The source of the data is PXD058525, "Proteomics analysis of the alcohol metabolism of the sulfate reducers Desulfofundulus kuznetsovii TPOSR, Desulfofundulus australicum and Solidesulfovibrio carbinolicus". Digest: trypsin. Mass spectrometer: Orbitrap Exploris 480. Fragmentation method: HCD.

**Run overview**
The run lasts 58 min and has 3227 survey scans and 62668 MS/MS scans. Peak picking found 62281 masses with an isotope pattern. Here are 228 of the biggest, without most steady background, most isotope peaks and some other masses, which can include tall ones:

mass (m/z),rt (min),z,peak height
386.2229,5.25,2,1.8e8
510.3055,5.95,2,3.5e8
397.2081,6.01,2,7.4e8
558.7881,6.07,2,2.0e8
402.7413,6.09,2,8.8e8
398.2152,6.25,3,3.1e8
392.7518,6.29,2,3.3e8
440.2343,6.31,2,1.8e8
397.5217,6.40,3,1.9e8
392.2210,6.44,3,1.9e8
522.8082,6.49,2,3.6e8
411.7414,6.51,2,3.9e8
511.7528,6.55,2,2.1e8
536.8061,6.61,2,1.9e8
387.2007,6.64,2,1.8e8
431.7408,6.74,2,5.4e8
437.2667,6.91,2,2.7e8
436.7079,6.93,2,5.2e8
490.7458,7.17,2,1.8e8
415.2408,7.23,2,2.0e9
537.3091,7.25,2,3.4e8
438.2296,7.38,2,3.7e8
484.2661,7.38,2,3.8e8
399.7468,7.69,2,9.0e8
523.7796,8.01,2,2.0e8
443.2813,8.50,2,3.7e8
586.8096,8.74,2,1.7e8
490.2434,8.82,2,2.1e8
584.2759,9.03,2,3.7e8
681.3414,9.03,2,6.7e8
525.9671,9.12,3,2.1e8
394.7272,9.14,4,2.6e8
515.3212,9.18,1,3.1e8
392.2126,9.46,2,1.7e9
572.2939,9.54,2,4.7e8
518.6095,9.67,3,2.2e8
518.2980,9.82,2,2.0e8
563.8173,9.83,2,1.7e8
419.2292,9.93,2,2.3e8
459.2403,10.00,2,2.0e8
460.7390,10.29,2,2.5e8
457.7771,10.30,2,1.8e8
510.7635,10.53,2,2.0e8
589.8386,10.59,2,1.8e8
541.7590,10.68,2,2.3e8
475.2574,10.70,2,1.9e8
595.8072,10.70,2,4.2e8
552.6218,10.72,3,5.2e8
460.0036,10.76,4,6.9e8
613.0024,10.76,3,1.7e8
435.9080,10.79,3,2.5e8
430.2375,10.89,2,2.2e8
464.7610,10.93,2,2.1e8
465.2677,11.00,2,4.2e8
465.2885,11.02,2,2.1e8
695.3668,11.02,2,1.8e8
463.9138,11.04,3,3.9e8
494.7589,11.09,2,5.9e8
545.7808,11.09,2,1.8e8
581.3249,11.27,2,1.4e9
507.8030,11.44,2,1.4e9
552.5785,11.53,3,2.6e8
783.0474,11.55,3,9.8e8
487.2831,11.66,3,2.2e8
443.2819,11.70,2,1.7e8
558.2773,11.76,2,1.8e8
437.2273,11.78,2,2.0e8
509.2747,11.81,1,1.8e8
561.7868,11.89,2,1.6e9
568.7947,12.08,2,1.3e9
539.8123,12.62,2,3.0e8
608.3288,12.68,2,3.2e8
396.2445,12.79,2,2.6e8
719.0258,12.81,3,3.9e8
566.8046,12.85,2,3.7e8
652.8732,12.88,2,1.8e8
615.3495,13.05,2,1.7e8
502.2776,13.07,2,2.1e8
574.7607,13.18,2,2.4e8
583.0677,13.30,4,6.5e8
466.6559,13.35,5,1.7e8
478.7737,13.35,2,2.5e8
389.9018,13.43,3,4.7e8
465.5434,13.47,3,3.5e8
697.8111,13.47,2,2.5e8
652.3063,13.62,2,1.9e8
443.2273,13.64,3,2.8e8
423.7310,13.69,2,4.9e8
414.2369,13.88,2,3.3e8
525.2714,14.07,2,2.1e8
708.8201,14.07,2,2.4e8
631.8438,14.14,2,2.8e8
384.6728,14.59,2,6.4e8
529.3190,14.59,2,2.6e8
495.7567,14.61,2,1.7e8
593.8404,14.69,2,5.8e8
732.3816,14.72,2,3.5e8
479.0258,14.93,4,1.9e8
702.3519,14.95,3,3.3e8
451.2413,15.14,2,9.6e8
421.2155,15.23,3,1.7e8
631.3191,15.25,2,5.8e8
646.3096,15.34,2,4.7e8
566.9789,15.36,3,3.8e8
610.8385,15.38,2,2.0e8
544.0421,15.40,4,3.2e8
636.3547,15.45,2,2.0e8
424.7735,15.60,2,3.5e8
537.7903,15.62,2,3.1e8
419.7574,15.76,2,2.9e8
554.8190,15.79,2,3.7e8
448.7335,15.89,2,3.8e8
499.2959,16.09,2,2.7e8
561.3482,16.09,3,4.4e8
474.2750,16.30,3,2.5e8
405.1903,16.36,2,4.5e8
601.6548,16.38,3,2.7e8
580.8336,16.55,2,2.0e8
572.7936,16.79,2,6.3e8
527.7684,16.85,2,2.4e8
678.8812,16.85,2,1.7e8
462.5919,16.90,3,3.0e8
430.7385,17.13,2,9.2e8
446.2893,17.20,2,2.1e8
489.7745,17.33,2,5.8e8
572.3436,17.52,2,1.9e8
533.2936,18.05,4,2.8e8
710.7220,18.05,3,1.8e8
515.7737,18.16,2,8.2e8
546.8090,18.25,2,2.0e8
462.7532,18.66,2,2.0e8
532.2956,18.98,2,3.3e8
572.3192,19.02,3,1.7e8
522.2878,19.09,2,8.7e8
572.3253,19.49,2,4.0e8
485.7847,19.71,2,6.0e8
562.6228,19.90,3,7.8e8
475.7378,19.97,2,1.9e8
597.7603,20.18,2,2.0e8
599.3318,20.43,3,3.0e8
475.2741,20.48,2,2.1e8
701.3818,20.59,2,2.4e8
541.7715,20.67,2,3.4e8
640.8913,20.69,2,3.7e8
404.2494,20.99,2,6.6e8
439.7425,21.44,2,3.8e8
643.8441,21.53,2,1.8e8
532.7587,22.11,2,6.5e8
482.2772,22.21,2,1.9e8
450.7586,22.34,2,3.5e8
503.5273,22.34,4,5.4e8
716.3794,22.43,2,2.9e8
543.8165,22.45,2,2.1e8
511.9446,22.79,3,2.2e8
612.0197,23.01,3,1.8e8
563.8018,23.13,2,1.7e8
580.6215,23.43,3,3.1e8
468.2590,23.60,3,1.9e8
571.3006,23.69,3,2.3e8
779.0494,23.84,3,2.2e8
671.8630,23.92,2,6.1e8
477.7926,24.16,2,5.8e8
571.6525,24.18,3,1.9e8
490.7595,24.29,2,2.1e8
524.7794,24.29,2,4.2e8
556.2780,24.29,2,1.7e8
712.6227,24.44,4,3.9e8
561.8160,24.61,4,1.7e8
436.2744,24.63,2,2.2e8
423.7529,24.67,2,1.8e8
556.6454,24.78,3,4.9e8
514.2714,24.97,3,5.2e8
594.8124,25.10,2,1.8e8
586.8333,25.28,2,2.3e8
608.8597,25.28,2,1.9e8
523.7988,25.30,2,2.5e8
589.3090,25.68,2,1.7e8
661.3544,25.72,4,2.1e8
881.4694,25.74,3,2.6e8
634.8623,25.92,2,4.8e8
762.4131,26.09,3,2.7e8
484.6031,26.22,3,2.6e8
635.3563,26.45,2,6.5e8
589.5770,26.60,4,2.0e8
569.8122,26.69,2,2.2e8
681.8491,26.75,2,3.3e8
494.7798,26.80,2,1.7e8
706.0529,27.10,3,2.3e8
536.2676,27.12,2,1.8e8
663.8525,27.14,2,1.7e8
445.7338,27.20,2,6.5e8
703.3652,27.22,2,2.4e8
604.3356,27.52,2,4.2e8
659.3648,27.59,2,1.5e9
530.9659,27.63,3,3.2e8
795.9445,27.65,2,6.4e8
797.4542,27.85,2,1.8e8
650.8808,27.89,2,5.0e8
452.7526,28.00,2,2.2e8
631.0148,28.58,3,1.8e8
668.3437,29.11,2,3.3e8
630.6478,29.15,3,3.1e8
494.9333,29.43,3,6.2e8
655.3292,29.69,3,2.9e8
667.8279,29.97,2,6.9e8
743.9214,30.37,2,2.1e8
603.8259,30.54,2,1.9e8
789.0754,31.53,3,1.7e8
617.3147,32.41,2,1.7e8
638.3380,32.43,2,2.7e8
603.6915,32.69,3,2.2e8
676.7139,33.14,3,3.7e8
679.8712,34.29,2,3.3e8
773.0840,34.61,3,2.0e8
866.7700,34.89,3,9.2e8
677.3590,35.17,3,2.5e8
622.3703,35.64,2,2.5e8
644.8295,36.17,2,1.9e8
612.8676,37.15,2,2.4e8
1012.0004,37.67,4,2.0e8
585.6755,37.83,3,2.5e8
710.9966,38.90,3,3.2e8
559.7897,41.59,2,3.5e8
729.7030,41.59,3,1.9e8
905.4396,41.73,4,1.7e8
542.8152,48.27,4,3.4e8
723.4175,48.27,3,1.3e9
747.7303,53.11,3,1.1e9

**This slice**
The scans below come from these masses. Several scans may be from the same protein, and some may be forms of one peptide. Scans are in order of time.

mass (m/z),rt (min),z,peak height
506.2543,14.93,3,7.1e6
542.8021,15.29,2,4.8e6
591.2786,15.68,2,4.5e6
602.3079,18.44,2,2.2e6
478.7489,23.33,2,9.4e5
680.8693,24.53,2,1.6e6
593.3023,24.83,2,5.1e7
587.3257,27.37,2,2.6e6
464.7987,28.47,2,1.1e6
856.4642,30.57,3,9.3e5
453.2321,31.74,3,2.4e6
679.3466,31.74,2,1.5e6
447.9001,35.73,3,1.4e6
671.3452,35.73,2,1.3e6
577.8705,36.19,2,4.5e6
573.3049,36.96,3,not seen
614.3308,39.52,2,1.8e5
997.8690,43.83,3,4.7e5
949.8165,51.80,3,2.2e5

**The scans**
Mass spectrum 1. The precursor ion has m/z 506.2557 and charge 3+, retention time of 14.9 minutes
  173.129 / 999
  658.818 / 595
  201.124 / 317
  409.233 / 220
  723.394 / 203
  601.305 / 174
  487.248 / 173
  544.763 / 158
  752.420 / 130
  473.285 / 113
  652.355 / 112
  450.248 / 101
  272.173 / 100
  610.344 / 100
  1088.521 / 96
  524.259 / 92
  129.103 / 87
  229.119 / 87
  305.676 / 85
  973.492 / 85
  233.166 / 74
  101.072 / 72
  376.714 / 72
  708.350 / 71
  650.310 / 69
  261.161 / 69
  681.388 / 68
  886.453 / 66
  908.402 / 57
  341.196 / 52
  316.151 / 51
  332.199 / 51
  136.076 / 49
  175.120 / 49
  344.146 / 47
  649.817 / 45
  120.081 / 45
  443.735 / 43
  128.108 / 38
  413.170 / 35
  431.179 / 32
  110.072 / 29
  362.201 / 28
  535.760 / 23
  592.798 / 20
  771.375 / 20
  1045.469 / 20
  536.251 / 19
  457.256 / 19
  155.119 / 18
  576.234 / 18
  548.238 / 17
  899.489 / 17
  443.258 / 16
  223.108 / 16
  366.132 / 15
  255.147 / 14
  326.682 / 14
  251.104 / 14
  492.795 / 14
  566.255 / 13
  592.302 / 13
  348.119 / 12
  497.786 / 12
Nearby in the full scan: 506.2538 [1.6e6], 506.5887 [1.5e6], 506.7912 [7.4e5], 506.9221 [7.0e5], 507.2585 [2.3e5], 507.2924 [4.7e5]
Identified fragments:
y1 175.12
y2 272.17
y3 409.23
y4 524.26
y5 652.36
y5^2+ 326.68
y6 723.39
y6^2+ 362.20
y7 886.45
y7^2+ 443.74
y8 973.49
y8^2+ 487.25
y9 1088.52
y9^2+ 544.76
y10^2+ 601.31
y11^2+ 658.82
y12^2+ 708.35
b2 201.12
b3 316.15
y2-NH3 255.15
y9-H2O^2+ 535.76
y9-NH3^2+ 536.25
y10-H2O^2+ 592.30
y10-NH3^2+ 592.80
y11-H2O^2+ 649.82
y11-NH3^2+ 650.31
a2 173.13
int. SY-CO 223.11
int. DL 229.12
int. SY 251.10
int. DLD 344.15
int. DSY-H2O 348.12
int. DSY 366.13
int. DLDS 431.18
immonium H 110.07
immonium Y 136.08
Plausible peptides:
1. TVDLDSYAKDHPR - firm, 99%
Protein: cysteine synthase (C3Y92_06805, A0A4P6HZV0, Solidesulfovibrio carbinolicus)
Likely co-fragmented peptide: LFAAHGLAGR (2+, m/z 506.79): b2 261.16, b3 332.20, y5 473.29, y6 610.34, y7 681.39, y8 752.42, y9 899.49

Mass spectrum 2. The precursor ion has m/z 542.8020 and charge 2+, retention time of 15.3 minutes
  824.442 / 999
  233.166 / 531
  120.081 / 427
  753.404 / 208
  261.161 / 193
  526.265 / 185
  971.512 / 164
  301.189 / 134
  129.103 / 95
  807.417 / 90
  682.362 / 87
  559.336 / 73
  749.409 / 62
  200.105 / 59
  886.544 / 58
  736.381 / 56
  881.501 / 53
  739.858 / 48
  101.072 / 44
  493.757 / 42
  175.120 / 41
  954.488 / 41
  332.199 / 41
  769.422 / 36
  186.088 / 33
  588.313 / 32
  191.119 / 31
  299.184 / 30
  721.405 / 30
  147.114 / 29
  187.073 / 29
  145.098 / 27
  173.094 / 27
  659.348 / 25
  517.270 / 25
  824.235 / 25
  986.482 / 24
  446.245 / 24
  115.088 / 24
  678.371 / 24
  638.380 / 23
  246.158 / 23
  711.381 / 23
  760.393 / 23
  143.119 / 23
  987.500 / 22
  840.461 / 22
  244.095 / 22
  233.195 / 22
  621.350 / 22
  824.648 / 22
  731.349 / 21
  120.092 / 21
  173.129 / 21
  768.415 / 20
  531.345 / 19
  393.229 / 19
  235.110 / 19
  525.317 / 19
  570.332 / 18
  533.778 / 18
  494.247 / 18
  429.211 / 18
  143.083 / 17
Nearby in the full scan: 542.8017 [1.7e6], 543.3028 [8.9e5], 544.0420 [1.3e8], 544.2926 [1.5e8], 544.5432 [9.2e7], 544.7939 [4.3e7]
Identified fragments:
y5 429.21
y6 526.27
y7 682.36
y8 753.40
y9 824.44
y10 971.51
b2 261.16
b3 332.20
b5 559.34
b9 881.50
y2-H2O 186.09
y2-NH3 187.07
y3-NH3 244.10
y8-NH3 736.38
y9-NH3 807.42
y10-NH3 954.49
b6-H2O 638.38
a2 233.17
a5 531.35
int. AA-CO 115.09
int. AA 143.08
int. AAR 299.18
immonium Q 101.07
immonium F 120.08
Plausible peptides:
1. LFAARPPAGQG - firm, 99%
Protein: cysteine synthase (C3Y92_06805, A0A4P6HZV0, Solidesulfovibrio carbinolicus)

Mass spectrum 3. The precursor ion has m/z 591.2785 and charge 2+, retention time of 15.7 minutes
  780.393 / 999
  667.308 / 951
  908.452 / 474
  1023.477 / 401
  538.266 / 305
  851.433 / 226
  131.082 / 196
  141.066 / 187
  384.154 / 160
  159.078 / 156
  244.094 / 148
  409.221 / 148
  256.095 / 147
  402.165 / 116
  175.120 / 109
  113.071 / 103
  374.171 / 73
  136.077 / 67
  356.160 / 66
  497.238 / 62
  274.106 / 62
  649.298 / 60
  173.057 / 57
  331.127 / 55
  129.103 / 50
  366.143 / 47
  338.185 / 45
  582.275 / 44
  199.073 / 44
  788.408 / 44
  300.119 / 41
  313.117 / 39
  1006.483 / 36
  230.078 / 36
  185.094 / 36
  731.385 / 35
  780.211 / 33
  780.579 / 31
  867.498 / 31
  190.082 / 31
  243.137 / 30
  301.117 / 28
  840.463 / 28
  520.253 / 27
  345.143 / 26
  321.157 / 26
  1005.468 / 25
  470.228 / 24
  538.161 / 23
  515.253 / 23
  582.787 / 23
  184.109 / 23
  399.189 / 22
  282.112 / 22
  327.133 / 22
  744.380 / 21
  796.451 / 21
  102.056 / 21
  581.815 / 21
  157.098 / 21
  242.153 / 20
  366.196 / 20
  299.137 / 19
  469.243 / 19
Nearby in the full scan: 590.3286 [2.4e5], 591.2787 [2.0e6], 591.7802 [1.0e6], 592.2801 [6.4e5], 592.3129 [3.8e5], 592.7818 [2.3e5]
Identified fragments:
y1 175.12
y2 338.19
y3 409.22
y4 538.27
y5 667.31
y6 780.39
y7 851.43
y8 908.45
y9 1023.48
b2 159.08
b3 274.11
b4 331.13
b5 402.17
b6 515.25
y2-NH3 321.16
y4-H2O 520.25
y5-H2O 649.30
y9-H2O 1005.47
b2-H2O 141.07
b3-H2O 256.10
b4-H2O 313.12
b5-H2O 384.15
b6-H2O 497.24
a2 131.08
a5 374.17
parent-H2O^2+ 582.28
int. DG 173.06
int. GAI 242.15
int. IE 243.14
int. DGA 244.09
int. TDGA 345.14
immonium E 102.06
immonium Y 136.08
Plausible peptides:
1. GTDGAIEEAYR - firm, 99%
Protein: cysteine synthase (C3Y92_06805, A0A4P6HZV0, Solidesulfovibrio carbinolicus)

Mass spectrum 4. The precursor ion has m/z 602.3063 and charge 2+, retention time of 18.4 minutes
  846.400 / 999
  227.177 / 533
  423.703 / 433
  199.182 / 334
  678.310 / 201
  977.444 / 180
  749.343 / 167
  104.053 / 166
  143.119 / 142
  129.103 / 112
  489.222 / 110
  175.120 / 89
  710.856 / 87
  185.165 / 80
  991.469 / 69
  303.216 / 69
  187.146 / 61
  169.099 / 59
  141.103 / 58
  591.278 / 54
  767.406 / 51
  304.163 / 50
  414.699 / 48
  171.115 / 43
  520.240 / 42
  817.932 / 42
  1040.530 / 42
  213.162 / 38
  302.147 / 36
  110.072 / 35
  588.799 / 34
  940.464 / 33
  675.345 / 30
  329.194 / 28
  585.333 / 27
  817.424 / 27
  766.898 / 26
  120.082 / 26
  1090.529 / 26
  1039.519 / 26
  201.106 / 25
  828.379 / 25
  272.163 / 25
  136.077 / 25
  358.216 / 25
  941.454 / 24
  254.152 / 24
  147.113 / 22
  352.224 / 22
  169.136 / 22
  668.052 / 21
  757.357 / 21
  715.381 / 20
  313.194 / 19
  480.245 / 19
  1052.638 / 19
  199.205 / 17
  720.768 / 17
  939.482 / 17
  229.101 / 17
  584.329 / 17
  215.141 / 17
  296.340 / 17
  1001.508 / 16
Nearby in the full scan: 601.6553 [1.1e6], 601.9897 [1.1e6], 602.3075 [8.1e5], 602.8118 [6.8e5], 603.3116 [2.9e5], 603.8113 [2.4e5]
Identified fragments:
y1 175.12
y2 304.16
y4 520.24
y5 591.28
y6 678.31
y7 749.34
y8 846.40
y8^2+ 423.70
y9 977.44
y9^2+ 489.22
y10 1090.53
b2 227.18
b3 358.22
y8-H2O 828.38
y8-H2O^2+ 414.70
a2 199.18
int. PA-CO 141.10
int. PA 169.10
int. MP-CO 201.11
int. MP 229.10
immonium M 104.05
Plausible peptides:
1. LLMPASASEER - good, 90%
Protein: cysteine synthase (C3Y92_06805, A0A4P6HZV0, Solidesulfovibrio carbinolicus)

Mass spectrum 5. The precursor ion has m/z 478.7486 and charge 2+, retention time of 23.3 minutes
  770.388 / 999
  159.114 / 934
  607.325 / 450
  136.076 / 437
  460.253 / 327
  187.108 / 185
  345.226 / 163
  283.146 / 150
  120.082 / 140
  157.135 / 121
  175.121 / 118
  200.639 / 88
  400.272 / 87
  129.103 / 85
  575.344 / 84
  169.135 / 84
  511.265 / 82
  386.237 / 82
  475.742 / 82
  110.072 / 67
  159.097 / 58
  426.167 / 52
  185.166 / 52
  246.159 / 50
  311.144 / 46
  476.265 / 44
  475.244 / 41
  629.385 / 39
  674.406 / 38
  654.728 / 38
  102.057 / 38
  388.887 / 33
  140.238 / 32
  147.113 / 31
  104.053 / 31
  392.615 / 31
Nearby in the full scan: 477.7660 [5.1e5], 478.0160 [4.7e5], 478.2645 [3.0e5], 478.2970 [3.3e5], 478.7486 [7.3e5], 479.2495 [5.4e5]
Identified fragments:
y1 175.12
y2 246.16
y3 345.23
y4 460.25
y5 607.33
y6 770.39
b2 187.11
a2 159.11
int. YF-CO 283.15
int. YF 311.14
int. YFD 426.17
immonium F 120.08
immonium Y 136.08
Plausible peptides:
1. SVYFDVAR - firm, 99%
Protein: cysteine synthase (C3Y92_06805, A0A4P6HZV0, Solidesulfovibrio carbinolicus)

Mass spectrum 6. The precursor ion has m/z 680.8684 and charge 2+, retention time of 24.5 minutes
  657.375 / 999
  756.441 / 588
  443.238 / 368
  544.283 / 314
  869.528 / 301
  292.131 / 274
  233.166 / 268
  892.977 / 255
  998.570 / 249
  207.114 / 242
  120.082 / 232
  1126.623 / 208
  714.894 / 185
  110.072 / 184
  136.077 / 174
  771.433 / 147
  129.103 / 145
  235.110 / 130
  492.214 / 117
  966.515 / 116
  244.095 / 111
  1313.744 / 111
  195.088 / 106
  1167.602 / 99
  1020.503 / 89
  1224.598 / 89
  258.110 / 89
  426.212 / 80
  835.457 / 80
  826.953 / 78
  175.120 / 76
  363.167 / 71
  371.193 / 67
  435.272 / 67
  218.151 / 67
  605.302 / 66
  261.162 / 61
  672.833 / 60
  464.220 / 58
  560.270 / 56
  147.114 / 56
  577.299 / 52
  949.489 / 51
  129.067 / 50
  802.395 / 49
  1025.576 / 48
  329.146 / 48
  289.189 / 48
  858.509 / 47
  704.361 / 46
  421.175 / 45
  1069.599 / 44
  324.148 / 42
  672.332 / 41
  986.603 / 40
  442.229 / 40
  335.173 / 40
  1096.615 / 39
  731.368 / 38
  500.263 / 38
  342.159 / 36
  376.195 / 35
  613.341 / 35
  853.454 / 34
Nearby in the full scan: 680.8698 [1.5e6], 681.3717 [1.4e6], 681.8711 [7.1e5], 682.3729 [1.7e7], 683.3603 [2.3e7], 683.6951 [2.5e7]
Identified fragments:
y1 175.12
y4 443.24
y5 544.28
y6 657.38
y7 756.44
y8 869.53
y8^2+ 435.27
y9 998.57
y10 1069.60
y11 1126.62
b2 235.11
b3 292.13
b4 363.17
b5 492.21
b6 605.30
b7 704.36
y4-NH3 426.21
a2 207.11
a4 335.17
a5 464.22
a6 577.30
int. GA 129.07
int. GAE 258.11
int. GAEI 371.19
int. YGAE 421.18
immonium Y 136.08
Plausible peptides:
1. AYGAEIVLTPGNR - firm, 99%
Protein: cysteine synthase (C3Y92_06805, A0A4P6HZV0, Solidesulfovibrio carbinolicus)
Likely co-fragmented peptide: HGFAFAGQNAWR (2+, m/z 681.33): b2 195.09, b3 342.16, y6 731.37, y9 1020.50, y11 1224.60

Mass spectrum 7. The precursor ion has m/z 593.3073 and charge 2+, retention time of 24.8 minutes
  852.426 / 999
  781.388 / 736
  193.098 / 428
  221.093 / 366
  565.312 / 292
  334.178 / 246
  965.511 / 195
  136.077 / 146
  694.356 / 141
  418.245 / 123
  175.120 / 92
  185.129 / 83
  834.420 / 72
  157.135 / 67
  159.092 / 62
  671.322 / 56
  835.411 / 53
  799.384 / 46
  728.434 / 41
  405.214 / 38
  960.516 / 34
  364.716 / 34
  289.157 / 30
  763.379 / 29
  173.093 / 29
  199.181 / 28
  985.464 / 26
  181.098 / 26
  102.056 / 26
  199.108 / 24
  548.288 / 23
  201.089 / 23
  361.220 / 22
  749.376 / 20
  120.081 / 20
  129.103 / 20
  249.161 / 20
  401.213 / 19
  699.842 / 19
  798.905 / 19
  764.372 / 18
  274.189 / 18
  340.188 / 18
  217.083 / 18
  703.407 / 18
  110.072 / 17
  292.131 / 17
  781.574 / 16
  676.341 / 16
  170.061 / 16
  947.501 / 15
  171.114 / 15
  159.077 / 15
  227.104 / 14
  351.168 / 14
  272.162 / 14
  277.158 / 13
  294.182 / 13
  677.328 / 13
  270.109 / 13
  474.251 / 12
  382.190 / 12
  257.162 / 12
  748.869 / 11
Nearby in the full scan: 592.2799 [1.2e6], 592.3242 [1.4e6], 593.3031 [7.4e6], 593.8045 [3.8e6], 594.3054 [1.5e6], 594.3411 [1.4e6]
Identified fragments:
y1 175.12
y2 274.19
y3 361.22
y4 418.25
y5 565.31
y6 694.36
y7 781.39
y8 852.43
y9 965.51
b2 221.09
b3 334.18
b4 405.21
y2-NH3 257.16
y4-NH3 401.21
y5-NH3 548.29
y6-H2O 676.34
y6-NH3 677.33
y7-H2O 763.38
y7-H2O^2+ 382.19
y8-H2O 834.42
y9-H2O 947.50
y9-H2O^2+ 474.25
a2 193.10
int. IA-CO 157.14
int. AS 159.08
int. IA 185.13
int. SE 217.08
int. YI-CO 249.16
int. IAS 272.16
int. YI 277.16
int. FGS 292.13
immonium E 102.06
immonium F 120.08
immonium Y 136.08
Plausible peptides:
1. GYIASEFGSVR - good, 90%
Protein: Nitrate reductase (C3Y92_01875, A0A4P6HHU4, Solidesulfovibrio carbinolicus)

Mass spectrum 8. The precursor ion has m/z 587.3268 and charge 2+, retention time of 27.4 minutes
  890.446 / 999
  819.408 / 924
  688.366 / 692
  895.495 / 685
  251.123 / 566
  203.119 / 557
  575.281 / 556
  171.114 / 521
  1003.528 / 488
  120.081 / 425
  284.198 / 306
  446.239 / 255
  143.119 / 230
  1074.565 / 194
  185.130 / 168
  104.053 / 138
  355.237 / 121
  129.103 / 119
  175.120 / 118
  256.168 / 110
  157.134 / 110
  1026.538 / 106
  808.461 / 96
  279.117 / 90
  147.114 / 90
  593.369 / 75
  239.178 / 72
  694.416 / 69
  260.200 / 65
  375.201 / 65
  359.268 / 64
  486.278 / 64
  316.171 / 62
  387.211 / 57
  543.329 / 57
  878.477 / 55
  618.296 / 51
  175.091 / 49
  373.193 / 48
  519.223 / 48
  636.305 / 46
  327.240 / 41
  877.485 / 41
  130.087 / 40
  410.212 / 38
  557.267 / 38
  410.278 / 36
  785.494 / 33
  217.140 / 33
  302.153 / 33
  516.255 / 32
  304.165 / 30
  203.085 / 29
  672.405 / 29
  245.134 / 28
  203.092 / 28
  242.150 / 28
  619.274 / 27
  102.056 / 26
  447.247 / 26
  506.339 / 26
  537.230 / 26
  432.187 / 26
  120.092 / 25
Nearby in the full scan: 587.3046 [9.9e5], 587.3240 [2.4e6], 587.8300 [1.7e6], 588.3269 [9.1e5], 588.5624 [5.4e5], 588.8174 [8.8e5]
Identified fragments:
y1 175.12
y2 304.17
y3 375.20
y4 446.24
y5 575.28
y6 688.37
y7 819.41
y7^2+ 410.21
y8 890.45
y9 1003.53
y10 1074.57
b2 171.11
b3 284.20
b4 355.24
b5 486.28
y5-H2O 557.27
a2 143.12
a4 327.24
int. AL-CO 157.13
int. AM-CO 175.09
int. AL 185.13
int. AM 203.09
int. MI-CO 217.14
int. MI 245.13
int. ALA 256.17
int. LAM 316.17
int. ALAM 387.21
immonium E 102.06
immonium M 104.05
Plausible peptides:
1. VALAMIEAAER - good, 90%
Protein: cysteine synthase (C3Y92_06805, A0A4P6HZV0, Solidesulfovibrio carbinolicus)
Likely co-fragmented peptide: FMSNTSFVLK (2+, m/z 587.30): y1 147.11, y2 260.20, b2 279.12, y3 359.27, y4 506.34, y5 593.37, y6 694.42, y7 808.46, y8 895.50, y9 1026.54

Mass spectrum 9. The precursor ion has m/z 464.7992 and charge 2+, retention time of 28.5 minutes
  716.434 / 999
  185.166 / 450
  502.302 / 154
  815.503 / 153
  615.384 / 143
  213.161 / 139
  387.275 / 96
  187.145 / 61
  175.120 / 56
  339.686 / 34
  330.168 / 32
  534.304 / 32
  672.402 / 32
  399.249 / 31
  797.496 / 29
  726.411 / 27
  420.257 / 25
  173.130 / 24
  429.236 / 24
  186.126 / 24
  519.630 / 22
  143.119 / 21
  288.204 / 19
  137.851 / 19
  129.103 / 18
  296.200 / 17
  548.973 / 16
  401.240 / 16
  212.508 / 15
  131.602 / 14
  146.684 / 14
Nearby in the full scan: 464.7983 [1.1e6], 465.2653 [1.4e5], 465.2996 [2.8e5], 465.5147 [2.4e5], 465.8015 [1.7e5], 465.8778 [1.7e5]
Identified fragments:
y1 175.12
y2 288.20
y3 387.28
y4 502.30
y5 615.38
y6 716.43
y7 815.50
b2 213.16
y7-H2O 797.50
y7-H2O^2+ 399.25
b3-H2O 296.20
a2 185.17
int. TLD 330.17
int. VTLD 429.24
Plausible peptides:
1. IVTLDVLR - firm, 99%
Protein: cysteine synthase (C3Y92_06805, A0A4P6HZV0, Solidesulfovibrio carbinolicus)

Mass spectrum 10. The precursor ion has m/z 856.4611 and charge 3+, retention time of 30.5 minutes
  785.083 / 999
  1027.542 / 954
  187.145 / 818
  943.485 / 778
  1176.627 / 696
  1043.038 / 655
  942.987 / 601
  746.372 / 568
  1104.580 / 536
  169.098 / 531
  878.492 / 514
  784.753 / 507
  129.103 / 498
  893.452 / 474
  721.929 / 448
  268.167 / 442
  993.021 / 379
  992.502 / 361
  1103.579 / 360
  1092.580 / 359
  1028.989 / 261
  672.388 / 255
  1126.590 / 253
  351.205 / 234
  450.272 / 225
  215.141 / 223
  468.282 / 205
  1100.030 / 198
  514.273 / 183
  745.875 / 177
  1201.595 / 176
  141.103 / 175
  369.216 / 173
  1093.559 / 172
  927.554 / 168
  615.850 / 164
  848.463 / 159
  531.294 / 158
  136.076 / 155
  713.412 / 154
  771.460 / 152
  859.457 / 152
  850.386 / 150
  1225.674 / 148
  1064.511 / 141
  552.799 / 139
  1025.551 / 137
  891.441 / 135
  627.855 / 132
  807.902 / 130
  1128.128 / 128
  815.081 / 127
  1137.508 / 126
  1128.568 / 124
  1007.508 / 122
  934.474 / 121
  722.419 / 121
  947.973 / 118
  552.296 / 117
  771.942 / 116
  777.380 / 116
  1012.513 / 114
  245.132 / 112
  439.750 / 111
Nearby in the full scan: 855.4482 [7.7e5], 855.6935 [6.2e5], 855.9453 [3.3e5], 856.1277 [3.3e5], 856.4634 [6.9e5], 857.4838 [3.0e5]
Identified fragments:
y4 531.29
y7 878.49
y7^2+ 439.75
y8 1025.55
y10^2+ 627.86
y15^2+ 893.45
y16^2+ 942.99
y18^2+ 1043.04
y19^2+ 1092.58
y21^2+ 1176.63
y21^3+ 784.75
b2 215.14
y4-NH3 514.27
y16-NH3^2+ 934.47
a2 187.15
int. PAV 268.17
int. PAVT 369.22
int. PAVTV 468.28
y21^3+ iso1 785.08
y16^2+ iso1 943.49
Plausible peptides:
1. TLPAVTVVATDEDKTFPHIENLR at M+1 - firm, 99%
Protein: cysteine synthase (C3Y92_06805, A0A4P6HZV0, Solidesulfovibrio carbinolicus)

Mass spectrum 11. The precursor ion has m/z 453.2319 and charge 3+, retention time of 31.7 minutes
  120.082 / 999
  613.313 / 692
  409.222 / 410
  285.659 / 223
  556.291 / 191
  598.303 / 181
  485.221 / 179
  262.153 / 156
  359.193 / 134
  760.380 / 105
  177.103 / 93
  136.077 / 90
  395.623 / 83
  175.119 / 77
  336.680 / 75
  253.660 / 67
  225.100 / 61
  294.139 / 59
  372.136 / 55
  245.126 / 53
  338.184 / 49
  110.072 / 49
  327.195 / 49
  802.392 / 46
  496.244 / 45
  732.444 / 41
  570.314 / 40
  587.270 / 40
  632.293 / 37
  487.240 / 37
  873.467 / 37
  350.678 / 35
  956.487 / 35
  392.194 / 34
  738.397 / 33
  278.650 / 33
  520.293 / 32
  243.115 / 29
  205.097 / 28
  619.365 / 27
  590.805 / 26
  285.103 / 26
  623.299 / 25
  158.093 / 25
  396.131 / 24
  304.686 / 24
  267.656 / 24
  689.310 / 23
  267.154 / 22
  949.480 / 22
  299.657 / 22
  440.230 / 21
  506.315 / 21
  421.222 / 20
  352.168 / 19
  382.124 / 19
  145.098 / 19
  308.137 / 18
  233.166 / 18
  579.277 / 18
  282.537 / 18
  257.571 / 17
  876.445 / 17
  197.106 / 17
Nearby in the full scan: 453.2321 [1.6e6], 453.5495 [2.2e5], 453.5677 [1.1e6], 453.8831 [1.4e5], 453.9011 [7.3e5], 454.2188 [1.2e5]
Identified fragments:
y1 175.12
y2 262.15
y3 409.22
y4 556.29
y4^2+ 278.65
y5 613.31
y6 760.38
y7 873.47
b3 338.18
b4 485.22
b4^2+ 243.12
b5 598.30
b5^2+ 299.66
b7 802.39
y1-NH3 158.09
y2-NH3 245.13
y3-NH3 392.19
b4-CH4SO 421.22
b7-CH4SO 738.40
a5 570.31
int. FG-CO 177.10
int. SH-CO 197.11
int. FG 205.10
int. SH 225.10
int. HM(ox) 285.10
int. FGF 352.17
int. SHM(ox) 372.14
immonium H 110.07
immonium F 120.08
Plausible peptides:
1. LSHM(ox)LFGFFSR - firm, 99%
Protein: Nitrate reductase (C3Y92_01875, A0A4P6HHU4, Solidesulfovibrio carbinolicus)

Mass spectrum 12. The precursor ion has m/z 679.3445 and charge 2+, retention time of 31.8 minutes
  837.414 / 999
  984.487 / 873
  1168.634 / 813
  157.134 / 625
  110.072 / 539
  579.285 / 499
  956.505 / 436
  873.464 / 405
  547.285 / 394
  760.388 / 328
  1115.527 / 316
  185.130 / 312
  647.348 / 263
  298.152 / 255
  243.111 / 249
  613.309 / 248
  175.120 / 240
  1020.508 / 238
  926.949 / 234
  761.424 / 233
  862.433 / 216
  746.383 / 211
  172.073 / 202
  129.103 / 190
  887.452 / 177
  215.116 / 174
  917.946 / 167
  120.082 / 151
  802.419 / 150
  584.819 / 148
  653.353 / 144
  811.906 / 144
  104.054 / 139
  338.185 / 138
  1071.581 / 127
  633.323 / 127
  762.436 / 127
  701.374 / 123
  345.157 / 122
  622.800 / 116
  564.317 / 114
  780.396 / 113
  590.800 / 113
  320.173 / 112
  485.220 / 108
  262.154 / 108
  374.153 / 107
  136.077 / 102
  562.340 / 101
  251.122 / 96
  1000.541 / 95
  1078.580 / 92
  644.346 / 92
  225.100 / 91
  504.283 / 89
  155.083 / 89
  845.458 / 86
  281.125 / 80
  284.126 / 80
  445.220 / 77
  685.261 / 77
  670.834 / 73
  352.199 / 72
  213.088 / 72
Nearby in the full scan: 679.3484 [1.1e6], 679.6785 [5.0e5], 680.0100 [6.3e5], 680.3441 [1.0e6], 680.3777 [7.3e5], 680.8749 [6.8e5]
Same neutral mass as scan 11, in a different charge state and at about the same time. Shared peaks include scan 11's b3, b4, y1, y2, y5, y6 and y7.
Identified fragments:
y1 175.12
y2 262.15
y5 613.31
y6 760.39
y7 873.46
y8 1020.51
y9^2+ 579.29
y10^2+ 622.80
b3 338.19
b4 485.22
y5-H2O^2+ 298.15
y8-CH4SO 956.51
y9-CH4SO^2+ 547.29
y10-CH4SO^2+ 590.80
b3-H2O 320.17
parent-CH4SO^2+ 647.35
parent-NH3^2+ 670.83
immonium M 104.05
immonium H 110.07
immonium F 120.08
Plausible peptides:
1. LSHM(ox)LFGFFSR - firm, 99%
Protein: Nitrate reductase (C3Y92_01875, A0A4P6HHU4, Solidesulfovibrio carbinolicus)
Likely co-fragmented peptide: GGGAMFGFEEISR (2+, m/z 679.32): b3 172.07, b4 243.11, b5 374.15, y4 504.28, y5 633.32, y6 780.40, y7 837.41, y8 984.49, y9 1115.53

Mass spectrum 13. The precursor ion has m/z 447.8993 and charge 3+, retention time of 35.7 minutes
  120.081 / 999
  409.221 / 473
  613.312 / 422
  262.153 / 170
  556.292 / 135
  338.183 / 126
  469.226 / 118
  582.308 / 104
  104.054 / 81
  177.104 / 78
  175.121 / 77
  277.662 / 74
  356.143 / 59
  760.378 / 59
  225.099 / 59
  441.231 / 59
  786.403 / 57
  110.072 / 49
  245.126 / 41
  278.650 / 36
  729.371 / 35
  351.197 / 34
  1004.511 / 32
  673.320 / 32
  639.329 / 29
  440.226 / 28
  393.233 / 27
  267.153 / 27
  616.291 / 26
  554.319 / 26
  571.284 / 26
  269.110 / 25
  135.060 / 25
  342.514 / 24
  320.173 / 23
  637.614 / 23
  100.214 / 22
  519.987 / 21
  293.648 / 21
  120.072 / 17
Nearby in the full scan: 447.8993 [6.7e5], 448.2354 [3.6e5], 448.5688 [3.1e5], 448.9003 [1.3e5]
Compared with scan 11, the neutral mass is about 16.00 Da lighter. Shared peaks include that scan's b3, y1, y2, y3, y4, y4^2+, y5 and y6. Moved by the same mass: scan 11's b4 to 469.23, b5 to 582.31, b7 to 786.40.
Identified fragments:
y1 175.12
y2 262.15
y3 409.22
y4 556.29
y4^2+ 278.65
y5 613.31
y6 760.38
y8 1004.51
y9^2+ 571.28
b3 338.18
b4 469.23
b5 582.31
b6 729.37
b7 786.40
y2-NH3 245.13
b3-H2O 320.17
a4 441.23
a5 554.32
int. SH 225.10
int. HM 269.11
int. SHM 356.14
immonium M 104.05
immonium H 110.07
immonium F 120.08
Plausible peptides:
1. LSHMLFGFFSR - firm, 99%
Protein: Nitrate reductase (C3Y92_01875, A0A4P6HHU4, Solidesulfovibrio carbinolicus)

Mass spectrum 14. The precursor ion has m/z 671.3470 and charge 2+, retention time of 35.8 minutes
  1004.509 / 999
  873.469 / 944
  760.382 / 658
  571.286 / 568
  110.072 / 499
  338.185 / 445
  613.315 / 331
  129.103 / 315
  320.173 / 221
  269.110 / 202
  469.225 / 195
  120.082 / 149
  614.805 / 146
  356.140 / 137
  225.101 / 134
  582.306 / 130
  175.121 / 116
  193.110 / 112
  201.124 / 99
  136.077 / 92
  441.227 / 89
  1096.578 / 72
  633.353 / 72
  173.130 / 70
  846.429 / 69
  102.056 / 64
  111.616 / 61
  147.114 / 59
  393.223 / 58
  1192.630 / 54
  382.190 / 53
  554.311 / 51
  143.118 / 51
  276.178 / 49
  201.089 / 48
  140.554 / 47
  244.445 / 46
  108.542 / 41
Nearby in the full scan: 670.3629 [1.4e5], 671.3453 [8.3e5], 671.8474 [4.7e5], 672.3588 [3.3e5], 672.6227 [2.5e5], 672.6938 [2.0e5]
Same neutral mass as scan 13, at another charge and at about the same time. Recurring here: that scan's b3, b4, b5, y1, y5, y6, y8 and y9^2+.
Identified fragments:
y1 175.12
y5 613.32
y6 760.38
y7 873.47
y8 1004.51
y9^2+ 571.29
y10^2+ 614.81
b2 201.12
b3 338.19
b4 469.23
b5 582.31
b3-H2O 320.17
a2 173.13
a4 441.23
int. SH 225.10
int. HM 269.11
int. SHM 356.14
int. HML 382.19
immonium H 110.07
immonium F 120.08
Plausible peptides:
1. LSHMLFGFFSR - firm, 99%
Protein: Nitrate reductase (C3Y92_01875, A0A4P6HHU4, Solidesulfovibrio carbinolicus)

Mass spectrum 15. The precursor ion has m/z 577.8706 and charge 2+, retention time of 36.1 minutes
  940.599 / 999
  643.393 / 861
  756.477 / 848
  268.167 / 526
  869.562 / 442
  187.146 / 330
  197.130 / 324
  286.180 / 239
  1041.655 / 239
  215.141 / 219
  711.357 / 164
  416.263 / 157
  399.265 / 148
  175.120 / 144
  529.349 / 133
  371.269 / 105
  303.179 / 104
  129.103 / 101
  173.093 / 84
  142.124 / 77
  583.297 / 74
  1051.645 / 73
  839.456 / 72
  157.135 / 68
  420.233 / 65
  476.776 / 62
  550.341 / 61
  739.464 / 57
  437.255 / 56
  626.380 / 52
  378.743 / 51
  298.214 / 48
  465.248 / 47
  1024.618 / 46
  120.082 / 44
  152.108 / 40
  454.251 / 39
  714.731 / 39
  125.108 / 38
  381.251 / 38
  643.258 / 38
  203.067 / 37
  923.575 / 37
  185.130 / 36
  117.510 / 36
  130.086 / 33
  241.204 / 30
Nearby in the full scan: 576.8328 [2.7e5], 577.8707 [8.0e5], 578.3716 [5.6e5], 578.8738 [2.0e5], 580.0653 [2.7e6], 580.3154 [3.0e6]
Identified fragments:
y1 175.12
y2 303.18
y3 416.26
y4 529.35
y5 643.39
y6 756.48
y6^2+ 378.74
y7 869.56
y8 940.60
y9 1041.66
b2 215.14
b3 286.18
b4 399.27
y8-NH3 923.58
y9-NH3 1024.62
b2-H2O 197.13
b3-H2O 268.17
b4-H2O 381.25
a2 187.15
a4 371.27
int. AL-CO 157.14
int. TA 173.09
int. AL 185.13
int. ALI 298.21
Plausible peptides:
1. LTALINLLQR - firm, 99%
Protein: Acetolactate synthase small subunit (C3Y92_10475, A0A4P6HQU6, Solidesulfovibrio carbinolicus)

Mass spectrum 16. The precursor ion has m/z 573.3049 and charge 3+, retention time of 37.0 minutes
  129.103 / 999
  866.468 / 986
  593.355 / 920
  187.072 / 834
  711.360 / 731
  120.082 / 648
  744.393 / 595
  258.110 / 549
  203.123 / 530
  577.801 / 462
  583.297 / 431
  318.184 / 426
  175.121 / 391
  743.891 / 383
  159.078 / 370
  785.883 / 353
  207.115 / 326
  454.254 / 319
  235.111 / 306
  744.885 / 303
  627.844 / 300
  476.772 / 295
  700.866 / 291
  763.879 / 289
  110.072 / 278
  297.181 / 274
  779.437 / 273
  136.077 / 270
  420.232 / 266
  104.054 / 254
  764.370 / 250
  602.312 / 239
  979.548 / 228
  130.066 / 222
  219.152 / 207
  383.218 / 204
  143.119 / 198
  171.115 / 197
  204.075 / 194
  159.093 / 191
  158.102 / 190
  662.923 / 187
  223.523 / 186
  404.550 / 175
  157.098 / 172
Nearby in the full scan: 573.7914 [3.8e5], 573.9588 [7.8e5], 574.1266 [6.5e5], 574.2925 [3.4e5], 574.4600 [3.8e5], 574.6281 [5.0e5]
Identified fragments:
y1 175.12
y5 593.36
y5^2+ 297.18
y6 779.44
y7 866.47
y8 979.55
b2 187.07
b3 258.11
a2 159.08
int. AFV 318.18
immonium H 110.07
immonium F 120.08
immonium Y 136.08
immonium W 159.09
Plausible peptides:
1. DAAFVAYISWPHAIR at M+1 - firm, 99%
Protein: Nitrate reductase (C3Y92_01875, A0A4P6HHU4, Solidesulfovibrio carbinolicus)

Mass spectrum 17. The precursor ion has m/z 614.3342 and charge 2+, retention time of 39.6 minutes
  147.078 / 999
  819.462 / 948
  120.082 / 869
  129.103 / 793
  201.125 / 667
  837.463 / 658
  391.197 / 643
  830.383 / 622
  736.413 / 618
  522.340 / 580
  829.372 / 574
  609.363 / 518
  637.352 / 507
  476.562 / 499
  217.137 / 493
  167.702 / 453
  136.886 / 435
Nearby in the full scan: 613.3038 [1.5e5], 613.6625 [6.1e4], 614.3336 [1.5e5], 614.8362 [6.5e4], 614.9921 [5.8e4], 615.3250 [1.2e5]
Identified fragments:
y2 147.08
y4 391.20
b2 201.13
b5 637.35
b6 736.41
b7 837.46
b7-H2O 819.46
immonium F 120.08
Plausible peptides:
1. SLIHWVTPFGA - firm, 99%
Protein: Nitrate reductase (C3Y92_01875, A0A4P6HHU4, Solidesulfovibrio carbinolicus)

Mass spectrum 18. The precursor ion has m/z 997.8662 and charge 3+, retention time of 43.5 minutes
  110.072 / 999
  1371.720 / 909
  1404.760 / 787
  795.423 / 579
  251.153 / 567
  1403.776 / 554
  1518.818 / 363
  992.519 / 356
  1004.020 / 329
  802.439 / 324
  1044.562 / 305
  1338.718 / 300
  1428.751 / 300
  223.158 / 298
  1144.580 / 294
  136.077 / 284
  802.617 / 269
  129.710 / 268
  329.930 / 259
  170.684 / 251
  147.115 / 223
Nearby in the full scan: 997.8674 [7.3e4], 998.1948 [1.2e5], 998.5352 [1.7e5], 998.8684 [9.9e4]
Identified fragments: nothing assigned
Plausible peptides: no peptide assigned

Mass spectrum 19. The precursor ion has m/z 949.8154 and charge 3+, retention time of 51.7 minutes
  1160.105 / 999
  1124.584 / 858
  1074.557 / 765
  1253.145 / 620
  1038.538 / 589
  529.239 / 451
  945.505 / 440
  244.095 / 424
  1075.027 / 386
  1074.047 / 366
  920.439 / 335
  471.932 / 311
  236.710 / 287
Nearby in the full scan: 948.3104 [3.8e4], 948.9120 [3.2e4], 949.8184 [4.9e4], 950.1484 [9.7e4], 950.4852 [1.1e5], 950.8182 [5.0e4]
Identified fragments:
y17^2+ 945.51
y18^2+ 1038.54
y19^2+ 1074.05
y20^2+ 1124.58
y21^2+ 1160.11
y22^2+ 1253.15
b3 244.10
b5 529.24
y19^2+ iso1 1074.56
Plausible peptides:
1. AGDVWATAWGNVRPSWFLQMASAAVR - good, 90%
Protein: cysteine synthase (C3Y92_06805, A0A4P6HZV0, Solidesulfovibrio carbinolicus)

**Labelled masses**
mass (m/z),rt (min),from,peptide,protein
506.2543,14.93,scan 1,TVDLDSYAKDHPR,cysteine synthase (A0A4P6HZV0)
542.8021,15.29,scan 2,LFAARPPAGQG,cysteine synthase (A0A4P6HZV0)
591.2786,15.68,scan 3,GTDGAIEEAYR,cysteine synthase (A0A4P6HZV0)
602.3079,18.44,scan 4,LLMPASASEER,cysteine synthase (A0A4P6HZV0)
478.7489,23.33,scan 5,SVYFDVAR,cysteine synthase (A0A4P6HZV0)
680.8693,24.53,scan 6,AYGAEIVLTPGNR,cysteine synthase (A0A4P6HZV0)
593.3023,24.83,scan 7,GYIASEFGSVR,Nitrate reductase (A0A4P6HHU4)
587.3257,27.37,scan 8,VALAMIEAAER,cysteine synthase (A0A4P6HZV0)
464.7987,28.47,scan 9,IVTLDVLR,cysteine synthase (A0A4P6HZV0)
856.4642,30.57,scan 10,TLPAVTVVATDEDKTFPHIENLR at M+1,cysteine synthase (A0A4P6HZV0)
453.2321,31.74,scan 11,LSHM(ox)LFGFFSR,Nitrate reductase (A0A4P6HHU4)
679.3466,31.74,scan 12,LSHM(ox)LFGFFSR,Nitrate reductase (A0A4P6HHU4)
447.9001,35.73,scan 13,LSHMLFGFFSR,Nitrate reductase (A0A4P6HHU4)
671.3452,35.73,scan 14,LSHMLFGFFSR,Nitrate reductase (A0A4P6HHU4)
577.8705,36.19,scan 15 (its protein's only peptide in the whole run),LTALINLLQR,Acetolactate synthase small subunit (A0A4P6HQU6) (rests on one peptide)
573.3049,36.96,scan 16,DAAFVAYISWPHAIR at M+1,Nitrate reductase (A0A4P6HHU4)
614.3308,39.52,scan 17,SLIHWVTPFGA,Nitrate reductase (A0A4P6HHU4)
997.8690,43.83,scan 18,no label,-
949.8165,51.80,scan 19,AGDVWATAWGNVRPSWFLQMASAAVR,cysteine synthase (A0A4P6HZV0)

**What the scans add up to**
- Scans 1, 2, 3, 4, 5, 6, 8, 9, 10 and 19: 10 peptides of cysteine synthase (C3Y92_06805, A0A4P6HZV0, Solidesulfovibrio carbinolicus). These scans cover residues 46-56, 91-101, 107-130, 345-352, 440-447, 467-479, 494-542 and 761-771 of its 771 residues.
- Scans 7, 11, 12, 13, 14, 16 and 17: 4 peptides of Nitrate reductase (C3Y92_01875, A0A4P6HHU4, Solidesulfovibrio carbinolicus). These scans cover residues 39-64 and 193-214 of its 219 residues.